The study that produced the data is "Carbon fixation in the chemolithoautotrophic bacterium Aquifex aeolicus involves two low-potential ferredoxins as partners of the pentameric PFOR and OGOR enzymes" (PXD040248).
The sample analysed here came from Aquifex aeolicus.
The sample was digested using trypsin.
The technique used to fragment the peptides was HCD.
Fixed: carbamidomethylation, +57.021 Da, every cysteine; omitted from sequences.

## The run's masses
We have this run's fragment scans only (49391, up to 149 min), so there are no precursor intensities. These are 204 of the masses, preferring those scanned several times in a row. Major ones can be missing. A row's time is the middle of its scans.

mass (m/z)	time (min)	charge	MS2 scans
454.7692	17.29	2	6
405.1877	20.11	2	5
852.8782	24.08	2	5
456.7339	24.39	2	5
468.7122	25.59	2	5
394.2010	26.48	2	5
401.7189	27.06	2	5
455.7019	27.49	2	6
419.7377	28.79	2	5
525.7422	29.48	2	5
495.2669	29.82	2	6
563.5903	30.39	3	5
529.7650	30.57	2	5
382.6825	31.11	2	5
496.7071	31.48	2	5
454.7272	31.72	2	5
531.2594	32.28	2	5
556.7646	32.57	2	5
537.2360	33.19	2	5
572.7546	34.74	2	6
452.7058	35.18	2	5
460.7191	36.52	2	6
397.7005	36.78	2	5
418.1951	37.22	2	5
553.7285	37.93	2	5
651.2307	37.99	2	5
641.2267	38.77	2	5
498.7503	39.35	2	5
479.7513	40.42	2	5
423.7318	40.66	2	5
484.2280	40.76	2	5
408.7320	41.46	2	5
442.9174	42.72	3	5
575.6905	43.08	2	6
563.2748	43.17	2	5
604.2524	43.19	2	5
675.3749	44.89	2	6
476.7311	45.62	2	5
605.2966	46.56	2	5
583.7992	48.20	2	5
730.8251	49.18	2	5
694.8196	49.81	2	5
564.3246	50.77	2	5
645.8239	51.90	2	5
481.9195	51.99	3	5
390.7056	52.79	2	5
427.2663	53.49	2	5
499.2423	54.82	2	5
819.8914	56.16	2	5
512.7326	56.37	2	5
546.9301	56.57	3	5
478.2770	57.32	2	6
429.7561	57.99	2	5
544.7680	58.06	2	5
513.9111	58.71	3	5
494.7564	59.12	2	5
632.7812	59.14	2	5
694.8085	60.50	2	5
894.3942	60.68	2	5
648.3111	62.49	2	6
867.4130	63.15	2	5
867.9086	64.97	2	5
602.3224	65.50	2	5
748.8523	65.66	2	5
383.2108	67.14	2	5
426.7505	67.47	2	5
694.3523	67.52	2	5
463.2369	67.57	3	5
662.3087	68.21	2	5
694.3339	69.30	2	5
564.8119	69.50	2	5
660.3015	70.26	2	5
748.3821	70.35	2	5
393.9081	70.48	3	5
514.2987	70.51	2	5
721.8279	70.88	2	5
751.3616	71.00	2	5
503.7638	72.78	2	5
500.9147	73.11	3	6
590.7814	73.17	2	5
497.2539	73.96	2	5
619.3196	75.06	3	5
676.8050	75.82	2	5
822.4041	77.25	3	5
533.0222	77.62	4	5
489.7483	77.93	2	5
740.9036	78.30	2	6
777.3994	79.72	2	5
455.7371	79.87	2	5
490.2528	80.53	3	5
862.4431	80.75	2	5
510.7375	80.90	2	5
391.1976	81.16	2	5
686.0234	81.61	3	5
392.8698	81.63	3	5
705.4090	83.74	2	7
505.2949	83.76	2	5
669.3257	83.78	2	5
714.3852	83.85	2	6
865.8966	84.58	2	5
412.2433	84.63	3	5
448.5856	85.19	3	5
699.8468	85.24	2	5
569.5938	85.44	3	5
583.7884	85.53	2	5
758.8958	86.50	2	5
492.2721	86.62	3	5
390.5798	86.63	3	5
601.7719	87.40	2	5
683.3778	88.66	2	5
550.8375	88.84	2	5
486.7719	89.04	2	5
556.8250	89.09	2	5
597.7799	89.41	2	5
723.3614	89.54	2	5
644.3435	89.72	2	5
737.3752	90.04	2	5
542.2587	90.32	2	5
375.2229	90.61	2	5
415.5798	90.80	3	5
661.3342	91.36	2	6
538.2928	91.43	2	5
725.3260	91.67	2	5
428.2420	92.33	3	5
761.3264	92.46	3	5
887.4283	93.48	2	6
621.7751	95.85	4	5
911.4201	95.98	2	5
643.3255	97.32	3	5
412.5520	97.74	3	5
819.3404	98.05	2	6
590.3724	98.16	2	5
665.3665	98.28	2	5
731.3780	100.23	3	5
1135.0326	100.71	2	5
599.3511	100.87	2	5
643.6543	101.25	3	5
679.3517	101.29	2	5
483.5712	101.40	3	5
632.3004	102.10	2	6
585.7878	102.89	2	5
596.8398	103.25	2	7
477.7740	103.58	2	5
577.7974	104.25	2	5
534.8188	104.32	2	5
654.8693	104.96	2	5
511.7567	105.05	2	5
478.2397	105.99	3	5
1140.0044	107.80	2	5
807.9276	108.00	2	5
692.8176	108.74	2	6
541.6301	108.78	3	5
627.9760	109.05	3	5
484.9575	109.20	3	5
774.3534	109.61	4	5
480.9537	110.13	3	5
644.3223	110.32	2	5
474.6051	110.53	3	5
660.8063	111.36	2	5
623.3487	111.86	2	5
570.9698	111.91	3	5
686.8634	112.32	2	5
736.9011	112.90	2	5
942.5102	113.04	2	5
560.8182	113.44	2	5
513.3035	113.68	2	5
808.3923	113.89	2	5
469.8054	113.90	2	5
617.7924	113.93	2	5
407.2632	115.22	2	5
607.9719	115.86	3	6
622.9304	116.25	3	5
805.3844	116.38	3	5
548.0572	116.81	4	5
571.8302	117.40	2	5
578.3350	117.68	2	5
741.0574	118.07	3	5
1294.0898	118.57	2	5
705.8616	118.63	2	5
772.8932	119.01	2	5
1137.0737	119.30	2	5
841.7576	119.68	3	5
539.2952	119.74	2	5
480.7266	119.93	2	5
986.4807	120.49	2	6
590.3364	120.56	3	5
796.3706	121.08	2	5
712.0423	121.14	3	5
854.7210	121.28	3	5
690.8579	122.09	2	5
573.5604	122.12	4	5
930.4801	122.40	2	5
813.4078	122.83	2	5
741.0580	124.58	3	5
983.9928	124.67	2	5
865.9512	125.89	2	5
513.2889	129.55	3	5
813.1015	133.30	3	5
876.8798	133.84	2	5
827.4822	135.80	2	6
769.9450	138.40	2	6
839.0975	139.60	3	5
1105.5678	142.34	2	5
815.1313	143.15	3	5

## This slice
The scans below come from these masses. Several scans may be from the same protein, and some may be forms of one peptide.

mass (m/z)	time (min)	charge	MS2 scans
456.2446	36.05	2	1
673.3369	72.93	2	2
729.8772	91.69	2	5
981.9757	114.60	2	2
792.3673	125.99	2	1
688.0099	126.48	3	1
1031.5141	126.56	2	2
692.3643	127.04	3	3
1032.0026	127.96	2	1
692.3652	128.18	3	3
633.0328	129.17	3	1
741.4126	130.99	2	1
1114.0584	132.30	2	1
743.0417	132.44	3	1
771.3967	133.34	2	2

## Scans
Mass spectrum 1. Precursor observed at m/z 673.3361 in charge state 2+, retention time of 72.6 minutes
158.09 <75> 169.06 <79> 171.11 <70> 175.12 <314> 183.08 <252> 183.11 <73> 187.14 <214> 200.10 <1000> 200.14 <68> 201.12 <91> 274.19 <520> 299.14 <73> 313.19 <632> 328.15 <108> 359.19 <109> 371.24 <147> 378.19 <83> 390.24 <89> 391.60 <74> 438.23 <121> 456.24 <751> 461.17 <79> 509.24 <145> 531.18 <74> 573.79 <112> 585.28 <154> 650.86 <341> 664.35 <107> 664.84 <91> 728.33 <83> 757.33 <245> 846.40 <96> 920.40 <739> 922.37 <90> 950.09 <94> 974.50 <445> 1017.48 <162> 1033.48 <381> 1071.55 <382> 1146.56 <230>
Interpreted peaks:
y3	359.19
y4	456.24
y5	585.28
y7	757.33
y8	920.40
y9	1033.48
y10	1146.56
y10^2	573.79
b2	200.10
b3	313.19
y4-H2O	438.23
b2-NH3	183.08
Ranking:
#1 AQLIYGDEPPDK 0.99
Source protein: Putative arsenical pump-driving ATPase 1 (arsA1, O66908)

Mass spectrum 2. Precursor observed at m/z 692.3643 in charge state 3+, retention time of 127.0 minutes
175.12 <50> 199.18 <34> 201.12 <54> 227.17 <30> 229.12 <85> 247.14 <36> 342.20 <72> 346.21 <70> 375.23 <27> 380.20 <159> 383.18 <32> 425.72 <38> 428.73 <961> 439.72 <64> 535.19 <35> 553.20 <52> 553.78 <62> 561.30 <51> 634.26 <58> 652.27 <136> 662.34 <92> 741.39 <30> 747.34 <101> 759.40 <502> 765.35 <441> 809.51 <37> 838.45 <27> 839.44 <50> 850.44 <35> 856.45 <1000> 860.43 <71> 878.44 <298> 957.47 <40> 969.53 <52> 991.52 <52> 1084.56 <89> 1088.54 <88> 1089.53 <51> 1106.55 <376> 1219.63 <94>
Interpreted peaks:
y1	175.12
y3	375.23
y5	561.30
y6	662.34
y7	759.40
y7^2	380.20
y8	856.45
y8^2	428.73
y9	969.53
y10	1084.56
b5	553.20
b6	652.27
b7	765.35
b7^2	383.18
b8	878.44
b8^2	439.72
b9	991.52
b10	1106.55
b10^2	553.78
b11	1219.63
y7-H2O	741.39
y8-H2O	838.45
b5-H2O	535.19
b6-H2O	634.26
b7-H2O	747.34
b8-H2O	860.43
b10-H2O	1088.54
b10-NH3	1089.53
a8	850.44
int. LI-CO	199.18
int. SI	201.12
int. LI	227.17
int. LD	229.12
int. ILD	342.20
Ranking:
#1 EGNHDVLILDLPPTGESIR 0.99
Source protein: Putative arsenical pump-driving ATPase 1 (arsA1, O66908)

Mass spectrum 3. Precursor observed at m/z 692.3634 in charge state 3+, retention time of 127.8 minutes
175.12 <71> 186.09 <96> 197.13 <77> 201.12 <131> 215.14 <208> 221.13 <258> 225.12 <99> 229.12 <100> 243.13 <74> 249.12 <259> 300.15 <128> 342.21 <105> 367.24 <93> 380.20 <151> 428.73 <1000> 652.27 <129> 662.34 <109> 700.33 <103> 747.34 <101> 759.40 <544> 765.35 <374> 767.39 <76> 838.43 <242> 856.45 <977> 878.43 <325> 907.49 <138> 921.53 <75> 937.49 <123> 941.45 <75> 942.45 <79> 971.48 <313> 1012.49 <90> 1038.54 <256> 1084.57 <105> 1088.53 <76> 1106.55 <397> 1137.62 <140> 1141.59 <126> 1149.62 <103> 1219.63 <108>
The same precursor as scan 2. The peaks in common include that scan's b11, y1, y6, y7, y7^2, y8, y8^2 and y10.
Interpreted peaks:
y1	175.12
y6	662.34
y7	759.40
y7^2	380.20
y8	856.45
y8^2	428.73
y10	1084.57
b6	652.27
b7	765.35
b8	878.43
b10	1106.55
b11	1219.63
y8-H2O	838.43
b7-H2O	747.34
b10-H2O	1088.53
int. SI	201.12
int. LD	229.12
Ranking:
#1 EGNHDVLILDLPPTGESIR 0.99
Source protein: Putative arsenical pump-driving ATPase 1 (arsA1, O66908)

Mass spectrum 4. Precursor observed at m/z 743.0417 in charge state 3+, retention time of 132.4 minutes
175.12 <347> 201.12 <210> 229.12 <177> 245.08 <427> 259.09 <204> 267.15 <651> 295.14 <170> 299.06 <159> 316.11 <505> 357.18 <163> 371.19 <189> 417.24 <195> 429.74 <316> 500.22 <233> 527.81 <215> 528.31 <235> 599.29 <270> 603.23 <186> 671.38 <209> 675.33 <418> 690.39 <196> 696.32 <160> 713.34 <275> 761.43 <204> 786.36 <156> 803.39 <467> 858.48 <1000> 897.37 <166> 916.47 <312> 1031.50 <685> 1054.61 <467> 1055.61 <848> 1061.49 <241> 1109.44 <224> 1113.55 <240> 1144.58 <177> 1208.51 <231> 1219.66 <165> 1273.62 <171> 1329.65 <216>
Interpreted peaks:
y1	175.12
y3	417.24
y5	675.33
y6	803.39
y7	916.47
y8	1031.50
y9	1144.58
y10	1273.62
b3	357.18
b6	713.34
y6-NH3	786.36
b6-NH3	696.32
int. EIQ	371.19
Ranking:
#1 INENLEIQEIDIQEEIER 0.99
Source protein: Putative arsenical pump-driving ATPase 1 (arsA1, O66908)

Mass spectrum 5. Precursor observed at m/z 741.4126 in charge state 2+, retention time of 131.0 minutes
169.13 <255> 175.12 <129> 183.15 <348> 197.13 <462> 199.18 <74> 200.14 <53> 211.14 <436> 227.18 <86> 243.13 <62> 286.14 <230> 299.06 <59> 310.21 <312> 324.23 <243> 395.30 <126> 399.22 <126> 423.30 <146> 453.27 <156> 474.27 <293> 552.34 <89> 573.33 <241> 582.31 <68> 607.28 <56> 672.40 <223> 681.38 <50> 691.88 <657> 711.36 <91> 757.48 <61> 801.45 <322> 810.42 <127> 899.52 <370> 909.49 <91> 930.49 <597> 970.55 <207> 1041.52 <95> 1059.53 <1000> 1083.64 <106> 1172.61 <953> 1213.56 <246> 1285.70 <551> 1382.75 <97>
Interpreted peaks:
y1	175.12
y4	474.27
y5	573.33
y6	672.40
y7	801.45
y8	930.49
y9	1059.53
y10	1172.61
y11	1285.70
y12	1382.75
y12^2	691.88
b2	197.13
b3	310.21
b4	423.30
b5	552.34
b6	681.38
b7	810.42
b8	909.49
y9-H2O	1041.52
a2	169.13
a4	395.30
int. PL-CO	183.15
int. LL-CO	199.18
int. PL	211.14
int. LL	227.18
int. LE	243.13
int. PLL	324.23
int. VGLE	399.22
int. PLLE	453.27
int. PLLEE	582.31
int. PLLEEE	711.36
Ranking:
#1 VPLLEEEVVGLER 0.99
Source protein: Putative arsenical pump-driving ATPase 1 (arsA1, O66908)

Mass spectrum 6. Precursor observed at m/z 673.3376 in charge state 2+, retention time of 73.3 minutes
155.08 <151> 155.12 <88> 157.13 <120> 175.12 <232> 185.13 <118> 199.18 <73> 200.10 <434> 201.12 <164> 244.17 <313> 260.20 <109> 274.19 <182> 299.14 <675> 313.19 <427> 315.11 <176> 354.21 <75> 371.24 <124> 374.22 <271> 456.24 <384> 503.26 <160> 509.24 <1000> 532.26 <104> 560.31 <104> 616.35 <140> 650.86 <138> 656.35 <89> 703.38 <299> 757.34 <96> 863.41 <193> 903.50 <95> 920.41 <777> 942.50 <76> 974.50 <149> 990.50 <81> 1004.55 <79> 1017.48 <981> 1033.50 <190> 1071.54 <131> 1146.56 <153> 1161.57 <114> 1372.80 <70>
Same precursor as scan 1. Shared peaks include that scan's b2, b3, y4, y7, y8, y9 and y10.
Interpreted peaks:
y4	456.24
y7	757.34
y8	920.41
y9	1033.50
y10	1146.56
b2	200.10
b3	313.19
Ranking:
#1 AQLIYGDEPPDK 0.75
#2 something unlisted 0.25
Source protein: Putative arsenical pump-driving ATPase 1 (arsA1, O66908), if the peptide is right

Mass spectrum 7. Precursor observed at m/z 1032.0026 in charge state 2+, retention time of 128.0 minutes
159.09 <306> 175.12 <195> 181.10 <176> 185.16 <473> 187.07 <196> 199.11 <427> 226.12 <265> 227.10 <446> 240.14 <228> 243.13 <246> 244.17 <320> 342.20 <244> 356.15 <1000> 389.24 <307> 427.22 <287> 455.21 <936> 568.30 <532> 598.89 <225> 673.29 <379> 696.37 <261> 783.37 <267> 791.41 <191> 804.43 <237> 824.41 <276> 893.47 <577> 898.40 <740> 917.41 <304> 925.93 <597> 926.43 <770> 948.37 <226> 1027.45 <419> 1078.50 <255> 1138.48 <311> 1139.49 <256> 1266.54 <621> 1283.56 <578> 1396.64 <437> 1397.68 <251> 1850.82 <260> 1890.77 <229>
Interpreted peaks:
y3	389.24
y6	783.37
y7	898.40
y8	1027.45
y10	1283.56
y11	1396.64
y15	1850.82
y15^2	925.93
b5	568.30
y9-NH3	1138.48
y10-NH3	1266.54
y15-NH3^2	917.41
a2	185.16
int. EVI	342.20
int. PEE	356.15
int. PEEV	455.21
y15^2 isotope	926.43
Ranking:
#1 VIPEEVIQQEN(+0.98)CSFLEK 0.99
Source protein: Putative arsenical pump-driving ATPase 1 (arsA1, O66908)

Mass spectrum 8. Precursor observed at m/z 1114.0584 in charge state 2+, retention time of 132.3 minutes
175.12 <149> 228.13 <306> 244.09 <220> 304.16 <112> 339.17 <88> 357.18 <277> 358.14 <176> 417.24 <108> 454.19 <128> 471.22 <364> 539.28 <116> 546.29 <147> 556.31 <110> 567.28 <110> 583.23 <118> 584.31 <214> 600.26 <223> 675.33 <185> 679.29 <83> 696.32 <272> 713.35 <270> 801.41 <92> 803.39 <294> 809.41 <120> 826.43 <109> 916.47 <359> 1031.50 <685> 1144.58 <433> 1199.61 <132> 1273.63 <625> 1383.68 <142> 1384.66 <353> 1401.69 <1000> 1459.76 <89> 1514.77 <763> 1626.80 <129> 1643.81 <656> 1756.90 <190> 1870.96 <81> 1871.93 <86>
The same neutral mass as scan 4, at another charge and at about the same time. Shared peaks include scan 4's y1, y3, y5, y6, y7, y8, y9 and y10.
Interpreted peaks:
y1	175.12
y2	304.16
y3	417.24
y4	546.29
y5	675.33
y6	803.39
y7	916.47
y8	1031.50
y9	1144.58
y10	1273.63
y11	1401.69
y12	1514.77
y13	1643.81
y14	1756.90
b2	228.13
b3	357.18
b4	471.22
b5	584.31
b6	713.35
b7	826.43
y11-H2O	1383.68
y11-NH3	1384.66
y13-NH3	1626.80
b3-H2O	339.17
b4-NH3	454.19
b5-NH3	567.28
b6-NH3	696.32
b7-NH3	809.41
a5	556.31
int. NE	244.09
int. NEN	358.14
Ranking:
#1 INENLEIQEIDIQEEIER 0.99
Source protein: Putative arsenical pump-driving ATPase 1 (arsA1, O66908)

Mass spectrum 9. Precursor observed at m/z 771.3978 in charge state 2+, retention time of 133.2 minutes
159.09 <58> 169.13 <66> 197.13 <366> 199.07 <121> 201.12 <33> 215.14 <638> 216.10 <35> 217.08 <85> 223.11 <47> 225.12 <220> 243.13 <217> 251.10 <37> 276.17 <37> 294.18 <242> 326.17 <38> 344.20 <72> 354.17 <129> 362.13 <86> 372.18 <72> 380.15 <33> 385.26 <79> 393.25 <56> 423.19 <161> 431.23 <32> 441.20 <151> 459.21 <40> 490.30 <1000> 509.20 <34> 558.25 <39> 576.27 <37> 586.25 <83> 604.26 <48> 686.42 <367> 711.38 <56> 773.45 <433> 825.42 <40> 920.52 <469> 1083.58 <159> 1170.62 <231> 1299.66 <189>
Interpreted peaks:
y2	294.18
y3	393.25
y4	490.30
y6	686.42
y7	773.45
y8	920.52
y9	1083.58
y10	1170.62
y11	1299.66
b2	243.13
b3	372.18
b4	459.21
y2-H2O	276.17
b2-H2O	225.12
b3-H2O	354.17
b4-H2O	441.20
b5-H2O	604.26
a2	215.14
int. PV-CO	169.13
int. PV	197.13
int. ES-H2O	199.07
int. ES	217.08
int. SY-CO	223.11
int. SY	251.10
int. PVF	344.20
int. ESY-H2O	362.13
int. ESY	380.15
int. FSPV	431.23
Ranking:
#1 EIESYFSPVPVFK 0.99
Source protein: Putative arsenical pump-driving ATPase 1 (arsA1, O66908)

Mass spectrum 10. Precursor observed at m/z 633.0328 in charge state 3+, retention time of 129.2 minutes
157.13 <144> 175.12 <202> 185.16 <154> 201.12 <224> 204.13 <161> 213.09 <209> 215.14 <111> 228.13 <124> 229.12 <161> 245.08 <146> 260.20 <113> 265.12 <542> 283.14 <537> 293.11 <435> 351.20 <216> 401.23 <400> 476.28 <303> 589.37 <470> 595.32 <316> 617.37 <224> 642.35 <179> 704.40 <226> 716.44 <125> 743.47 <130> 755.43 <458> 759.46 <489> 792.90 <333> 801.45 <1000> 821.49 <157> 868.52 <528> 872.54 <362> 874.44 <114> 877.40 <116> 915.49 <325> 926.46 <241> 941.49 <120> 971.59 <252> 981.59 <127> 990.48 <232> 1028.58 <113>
Interpreted peaks:
y1	175.12
y4	476.28
y5	589.37
y6	704.40
y7	801.45
y7^2	401.23
y8	915.49
y9	1028.58
b6	642.35
b7	755.43
b8	868.52
b9	981.59
int. SI	201.12
int. PD	213.09
int. IT	215.14
int. IN	228.13
int. DI	229.12
int. DE	245.08
Ranking:
#1 LKGVDEILINPDITSIR isolated at M+1 0.99
Source protein: Putative arsenical pump-driving ATPase 1 (arsA1, O66908)

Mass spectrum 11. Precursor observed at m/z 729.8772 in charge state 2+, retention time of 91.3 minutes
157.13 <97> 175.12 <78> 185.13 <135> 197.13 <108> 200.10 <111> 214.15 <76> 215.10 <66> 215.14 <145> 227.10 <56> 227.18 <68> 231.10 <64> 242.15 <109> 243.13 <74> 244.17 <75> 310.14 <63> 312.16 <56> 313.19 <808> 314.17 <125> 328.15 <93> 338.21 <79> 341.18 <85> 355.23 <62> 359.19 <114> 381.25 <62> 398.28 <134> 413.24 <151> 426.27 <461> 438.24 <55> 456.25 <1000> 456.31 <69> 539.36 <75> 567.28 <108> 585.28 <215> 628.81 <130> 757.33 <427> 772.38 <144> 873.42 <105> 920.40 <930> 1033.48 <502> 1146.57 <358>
Relative to scan 1, the neutral mass is about 113.08 Da heavier. Recurring here: scan 1's y3, y4, y7, y8, y9 and y10. Shifted by that mass: that scan's b2 to 313.19 (b3 here), b3 to 426.27 (b4 here).
Interpreted peaks:
y3	359.19
y4	456.25
y7	757.33
y8	920.40
y9	1033.48
y10	1146.57
b2	185.13
b3	313.19
b4	426.27
b5	539.36
y3-H2O	341.18
y4-H2O	438.24
y5-H2O	567.28
y11-H2O^2	628.81
a2	157.13
a4	398.28
int. AQ	200.10
int. QL-CO	214.15
int. EP	227.10
int. LI	227.18
int. QL	242.15
int. PPD	310.14
int. QLI	355.23
Ranking:
#1 LAQLIYGDEPPDK 0.99
Source protein: Putative arsenical pump-driving ATPase 1 (arsA1, O66908)

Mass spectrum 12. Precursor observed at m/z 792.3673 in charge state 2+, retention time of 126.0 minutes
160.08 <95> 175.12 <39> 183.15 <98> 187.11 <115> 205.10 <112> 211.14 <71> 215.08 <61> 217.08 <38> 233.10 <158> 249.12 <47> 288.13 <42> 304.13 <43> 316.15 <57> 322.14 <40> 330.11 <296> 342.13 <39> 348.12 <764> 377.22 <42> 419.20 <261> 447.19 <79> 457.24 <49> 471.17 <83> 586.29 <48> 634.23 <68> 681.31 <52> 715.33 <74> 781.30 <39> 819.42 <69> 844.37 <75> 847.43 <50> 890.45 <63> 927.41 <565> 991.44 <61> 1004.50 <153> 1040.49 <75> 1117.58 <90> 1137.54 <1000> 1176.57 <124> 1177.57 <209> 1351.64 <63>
Interpreted peaks:
y3	457.24
y4	586.29
y5	715.33
y7	927.41
y8	1040.49
y9	1137.54
y11	1351.64
b2	233.10
b3	348.12
b4	447.19
b2-H2O	215.08
b3-H2O	330.11
a2	205.10
a4	419.20
int. PL-CO	183.15
int. PL	211.14
int. TD	217.08
int. TDV	316.15
int. PDE	342.13
int. PDEE	471.17
int. PDEEY	634.23
int. PLPDEE	681.31
int. PDEEYF	781.30
Ranking:
#1 MTDVPLPDEEYFK 0.99
Source protein: Putative arsenical pump-driving ATPase 1 (arsA1, O66908)

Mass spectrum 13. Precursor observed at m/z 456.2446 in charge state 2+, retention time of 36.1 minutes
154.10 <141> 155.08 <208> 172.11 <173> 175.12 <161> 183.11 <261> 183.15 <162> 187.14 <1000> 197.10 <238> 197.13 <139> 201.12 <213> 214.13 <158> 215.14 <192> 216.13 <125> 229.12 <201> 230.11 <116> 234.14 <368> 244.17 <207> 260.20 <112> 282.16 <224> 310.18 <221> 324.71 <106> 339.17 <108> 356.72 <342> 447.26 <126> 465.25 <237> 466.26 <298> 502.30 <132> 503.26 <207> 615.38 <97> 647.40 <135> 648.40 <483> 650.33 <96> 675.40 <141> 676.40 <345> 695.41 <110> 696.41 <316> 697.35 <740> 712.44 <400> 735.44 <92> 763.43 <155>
Interpreted peaks: -
Ranking: not identified

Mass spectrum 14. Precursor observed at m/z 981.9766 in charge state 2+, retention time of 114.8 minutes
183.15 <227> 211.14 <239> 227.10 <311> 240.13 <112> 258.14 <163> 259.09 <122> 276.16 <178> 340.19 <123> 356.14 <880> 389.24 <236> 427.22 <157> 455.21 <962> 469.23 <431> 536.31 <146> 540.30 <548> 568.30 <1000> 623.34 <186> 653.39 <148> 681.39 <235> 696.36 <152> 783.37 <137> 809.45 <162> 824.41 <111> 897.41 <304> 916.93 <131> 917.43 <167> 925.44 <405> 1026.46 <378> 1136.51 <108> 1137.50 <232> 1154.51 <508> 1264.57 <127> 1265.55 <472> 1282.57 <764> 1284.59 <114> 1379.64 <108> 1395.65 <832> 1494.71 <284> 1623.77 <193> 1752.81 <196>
Interpreted peaks:
y2	276.16
y3	389.24
y4	536.31
y5	623.34
y6	783.37
y7	897.41
y8	1026.46
y9	1154.51
y10	1282.57
y11	1395.65
y12	1494.71
y13	1623.77
y14	1752.81
y15^2	925.44
b2	211.14
b3	340.19
b4	469.23
b5	568.30
b6	681.39
b7	809.45
y2-H2O	258.14
y9-H2O	1136.51
y10-H2O	1264.57
y10-NH3	1265.55
y15-NH3^2	916.93
a2	183.15
a5	540.30
a6	653.39
int. PE	227.10
int. EE	259.09
int. PEE	356.14
int. PEEV	455.21
int. PEEVIQ	696.36
y15-NH3^2 isotope	917.43
Ranking:
#1 IPEEVIQQENCSFLEK 0.99
Source protein: Putative arsenical pump-driving ATPase 1 (arsA1, O66908)

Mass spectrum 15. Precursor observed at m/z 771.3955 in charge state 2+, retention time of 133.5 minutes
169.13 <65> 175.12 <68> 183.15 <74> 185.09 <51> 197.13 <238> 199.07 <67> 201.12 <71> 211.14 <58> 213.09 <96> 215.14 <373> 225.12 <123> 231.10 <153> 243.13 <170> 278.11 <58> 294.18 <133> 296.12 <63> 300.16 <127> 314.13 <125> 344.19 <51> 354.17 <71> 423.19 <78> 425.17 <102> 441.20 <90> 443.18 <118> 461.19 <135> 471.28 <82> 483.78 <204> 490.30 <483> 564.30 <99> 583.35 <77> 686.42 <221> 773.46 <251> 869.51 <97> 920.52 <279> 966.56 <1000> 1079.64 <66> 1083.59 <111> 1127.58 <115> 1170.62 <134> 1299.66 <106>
The same precursor as scan 9 and at about the same time. Shared peaks include that scan's y2, y4, y6, y7, y8, y9, y10 and y11.
Interpreted peaks:
y2	294.18
y4	490.30
y6	686.42
y7	773.46
y8	920.52
y9	1083.59
y10	1170.62
y11	1299.66
b2	243.13
b2-H2O	225.12
b3-H2O	354.17
b4-H2O	441.20
a2	215.14
int. PV-CO	169.13
int. SP	185.09
int. PV	197.13
Ranking:
#1 EIESYFSPVPVFK 0.99
Source protein: Putative arsenical pump-driving ATPase 1 (arsA1, O66908)

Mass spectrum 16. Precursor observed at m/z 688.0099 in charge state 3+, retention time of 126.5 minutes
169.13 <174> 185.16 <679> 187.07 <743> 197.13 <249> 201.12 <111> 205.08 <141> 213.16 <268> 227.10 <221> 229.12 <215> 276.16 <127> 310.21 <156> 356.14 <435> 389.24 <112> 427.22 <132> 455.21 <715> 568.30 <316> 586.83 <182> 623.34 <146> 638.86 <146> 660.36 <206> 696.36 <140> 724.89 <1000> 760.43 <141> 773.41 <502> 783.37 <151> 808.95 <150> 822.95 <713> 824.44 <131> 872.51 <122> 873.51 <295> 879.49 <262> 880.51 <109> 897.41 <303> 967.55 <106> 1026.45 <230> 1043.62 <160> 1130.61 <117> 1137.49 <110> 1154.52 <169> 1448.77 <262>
Relative to scan 7, the neutral mass is about 0.98 Da lighter. Recurring here: that scan's b5, y3 and y6. Shifted by that mass: scan 7's y7 to 897.41, y8 to 1026.45.
Interpreted peaks:
y2	276.16
y3	389.24
y5	623.34
y6	783.37
y7	897.41
y8	1026.45
y9	1154.52
b2	213.16
b3	310.21
b5	568.30
y9-NH3	1137.49
a2	185.16
int. PEE	356.14
int. PEEV	455.21
int. PEEVIQ	696.36
Ranking:
#1 VIPEEVIQQENCSFLEK 0.99
Source protein: Putative arsenical pump-driving ATPase 1 (arsA1, O66908)

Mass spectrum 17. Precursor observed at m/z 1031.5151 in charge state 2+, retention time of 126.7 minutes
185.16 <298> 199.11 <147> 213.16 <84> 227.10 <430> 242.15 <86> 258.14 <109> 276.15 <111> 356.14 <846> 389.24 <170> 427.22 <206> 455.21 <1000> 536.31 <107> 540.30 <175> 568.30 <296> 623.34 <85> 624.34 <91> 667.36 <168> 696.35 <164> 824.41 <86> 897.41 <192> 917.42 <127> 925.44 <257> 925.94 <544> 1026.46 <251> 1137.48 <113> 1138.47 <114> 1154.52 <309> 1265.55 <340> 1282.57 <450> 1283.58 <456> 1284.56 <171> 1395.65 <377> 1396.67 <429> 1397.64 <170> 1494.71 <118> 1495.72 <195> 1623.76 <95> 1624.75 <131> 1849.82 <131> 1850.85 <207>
The same neutral mass as scan 16, in a different charge state and at about the same time. Shared peaks include that scan's b2, b5, y2, y3, y5, y7, y8 and y9.
Interpreted peaks:
y2	276.15
y3	389.24
y4	536.31
y5	623.34
y7	897.41
y8	1026.46
y9	1154.52
y10	1282.57
y11	1395.65
y12	1494.71
y13	1623.76
y15^2	925.44
b2	213.16
b5	568.30
b6	667.36
y2-H2O	258.14
y9-NH3	1137.48
y10-NH3	1265.55
a2	185.16
a5	540.30
int. PEE	356.14
int. PEEV	455.21
int. PEEVIQ	696.35
y15^2 isotope	925.94
y9-NH3 isotope	1138.47
y10 isotope	1283.58
y11 isotope	1396.67
Ranking:
#1 VIPEEVIQQENCSFLEK 0.99
Source protein: Putative arsenical pump-driving ATPase 1 (arsA1, O66908)

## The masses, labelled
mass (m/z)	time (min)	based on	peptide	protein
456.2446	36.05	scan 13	unassigned	-
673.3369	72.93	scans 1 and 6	AQLIYGDEPPDK	arsA1
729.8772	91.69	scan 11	LAQLIYGDEPPDK	arsA1
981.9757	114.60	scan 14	IPEEVIQQENCSFLEK	arsA1
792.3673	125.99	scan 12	MTDVPLPDEEYFK	arsA1
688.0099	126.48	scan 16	VIPEEVIQQENCSFLEK	arsA1
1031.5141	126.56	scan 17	VIPEEVIQQENCSFLEK	arsA1
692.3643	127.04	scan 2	EGNHDVLILDLPPTGESIR	arsA1
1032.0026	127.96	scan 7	VIPEEVIQQEN(+0.98)CSFLEK	arsA1
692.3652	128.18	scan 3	EGNHDVLILDLPPTGESIR	arsA1
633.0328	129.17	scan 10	LKGVDEILINPDITSIR isolated at M+1	arsA1
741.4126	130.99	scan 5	VPLLEEEVVGLER	arsA1
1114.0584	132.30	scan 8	INENLEIQEIDIQEEIER	arsA1
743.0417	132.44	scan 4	INENLEIQEIDIQEEIER	arsA1
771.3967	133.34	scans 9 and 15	EIESYFSPVPVFK	arsA1

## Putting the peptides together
- Scans 1, 2, 3, 4, 5, 7, 8, 9, 10, 11, 12, 14, 15, 16 and 17: 10 peptides of Putative arsenical pump-driving ATPase 1 (arsA1, O66908). These scans cover residues 64-81, 128-146, 179-191, 200-216, 251-267, 278-303 and 307-319 of its 396 residues. Scan 6 may belong here too.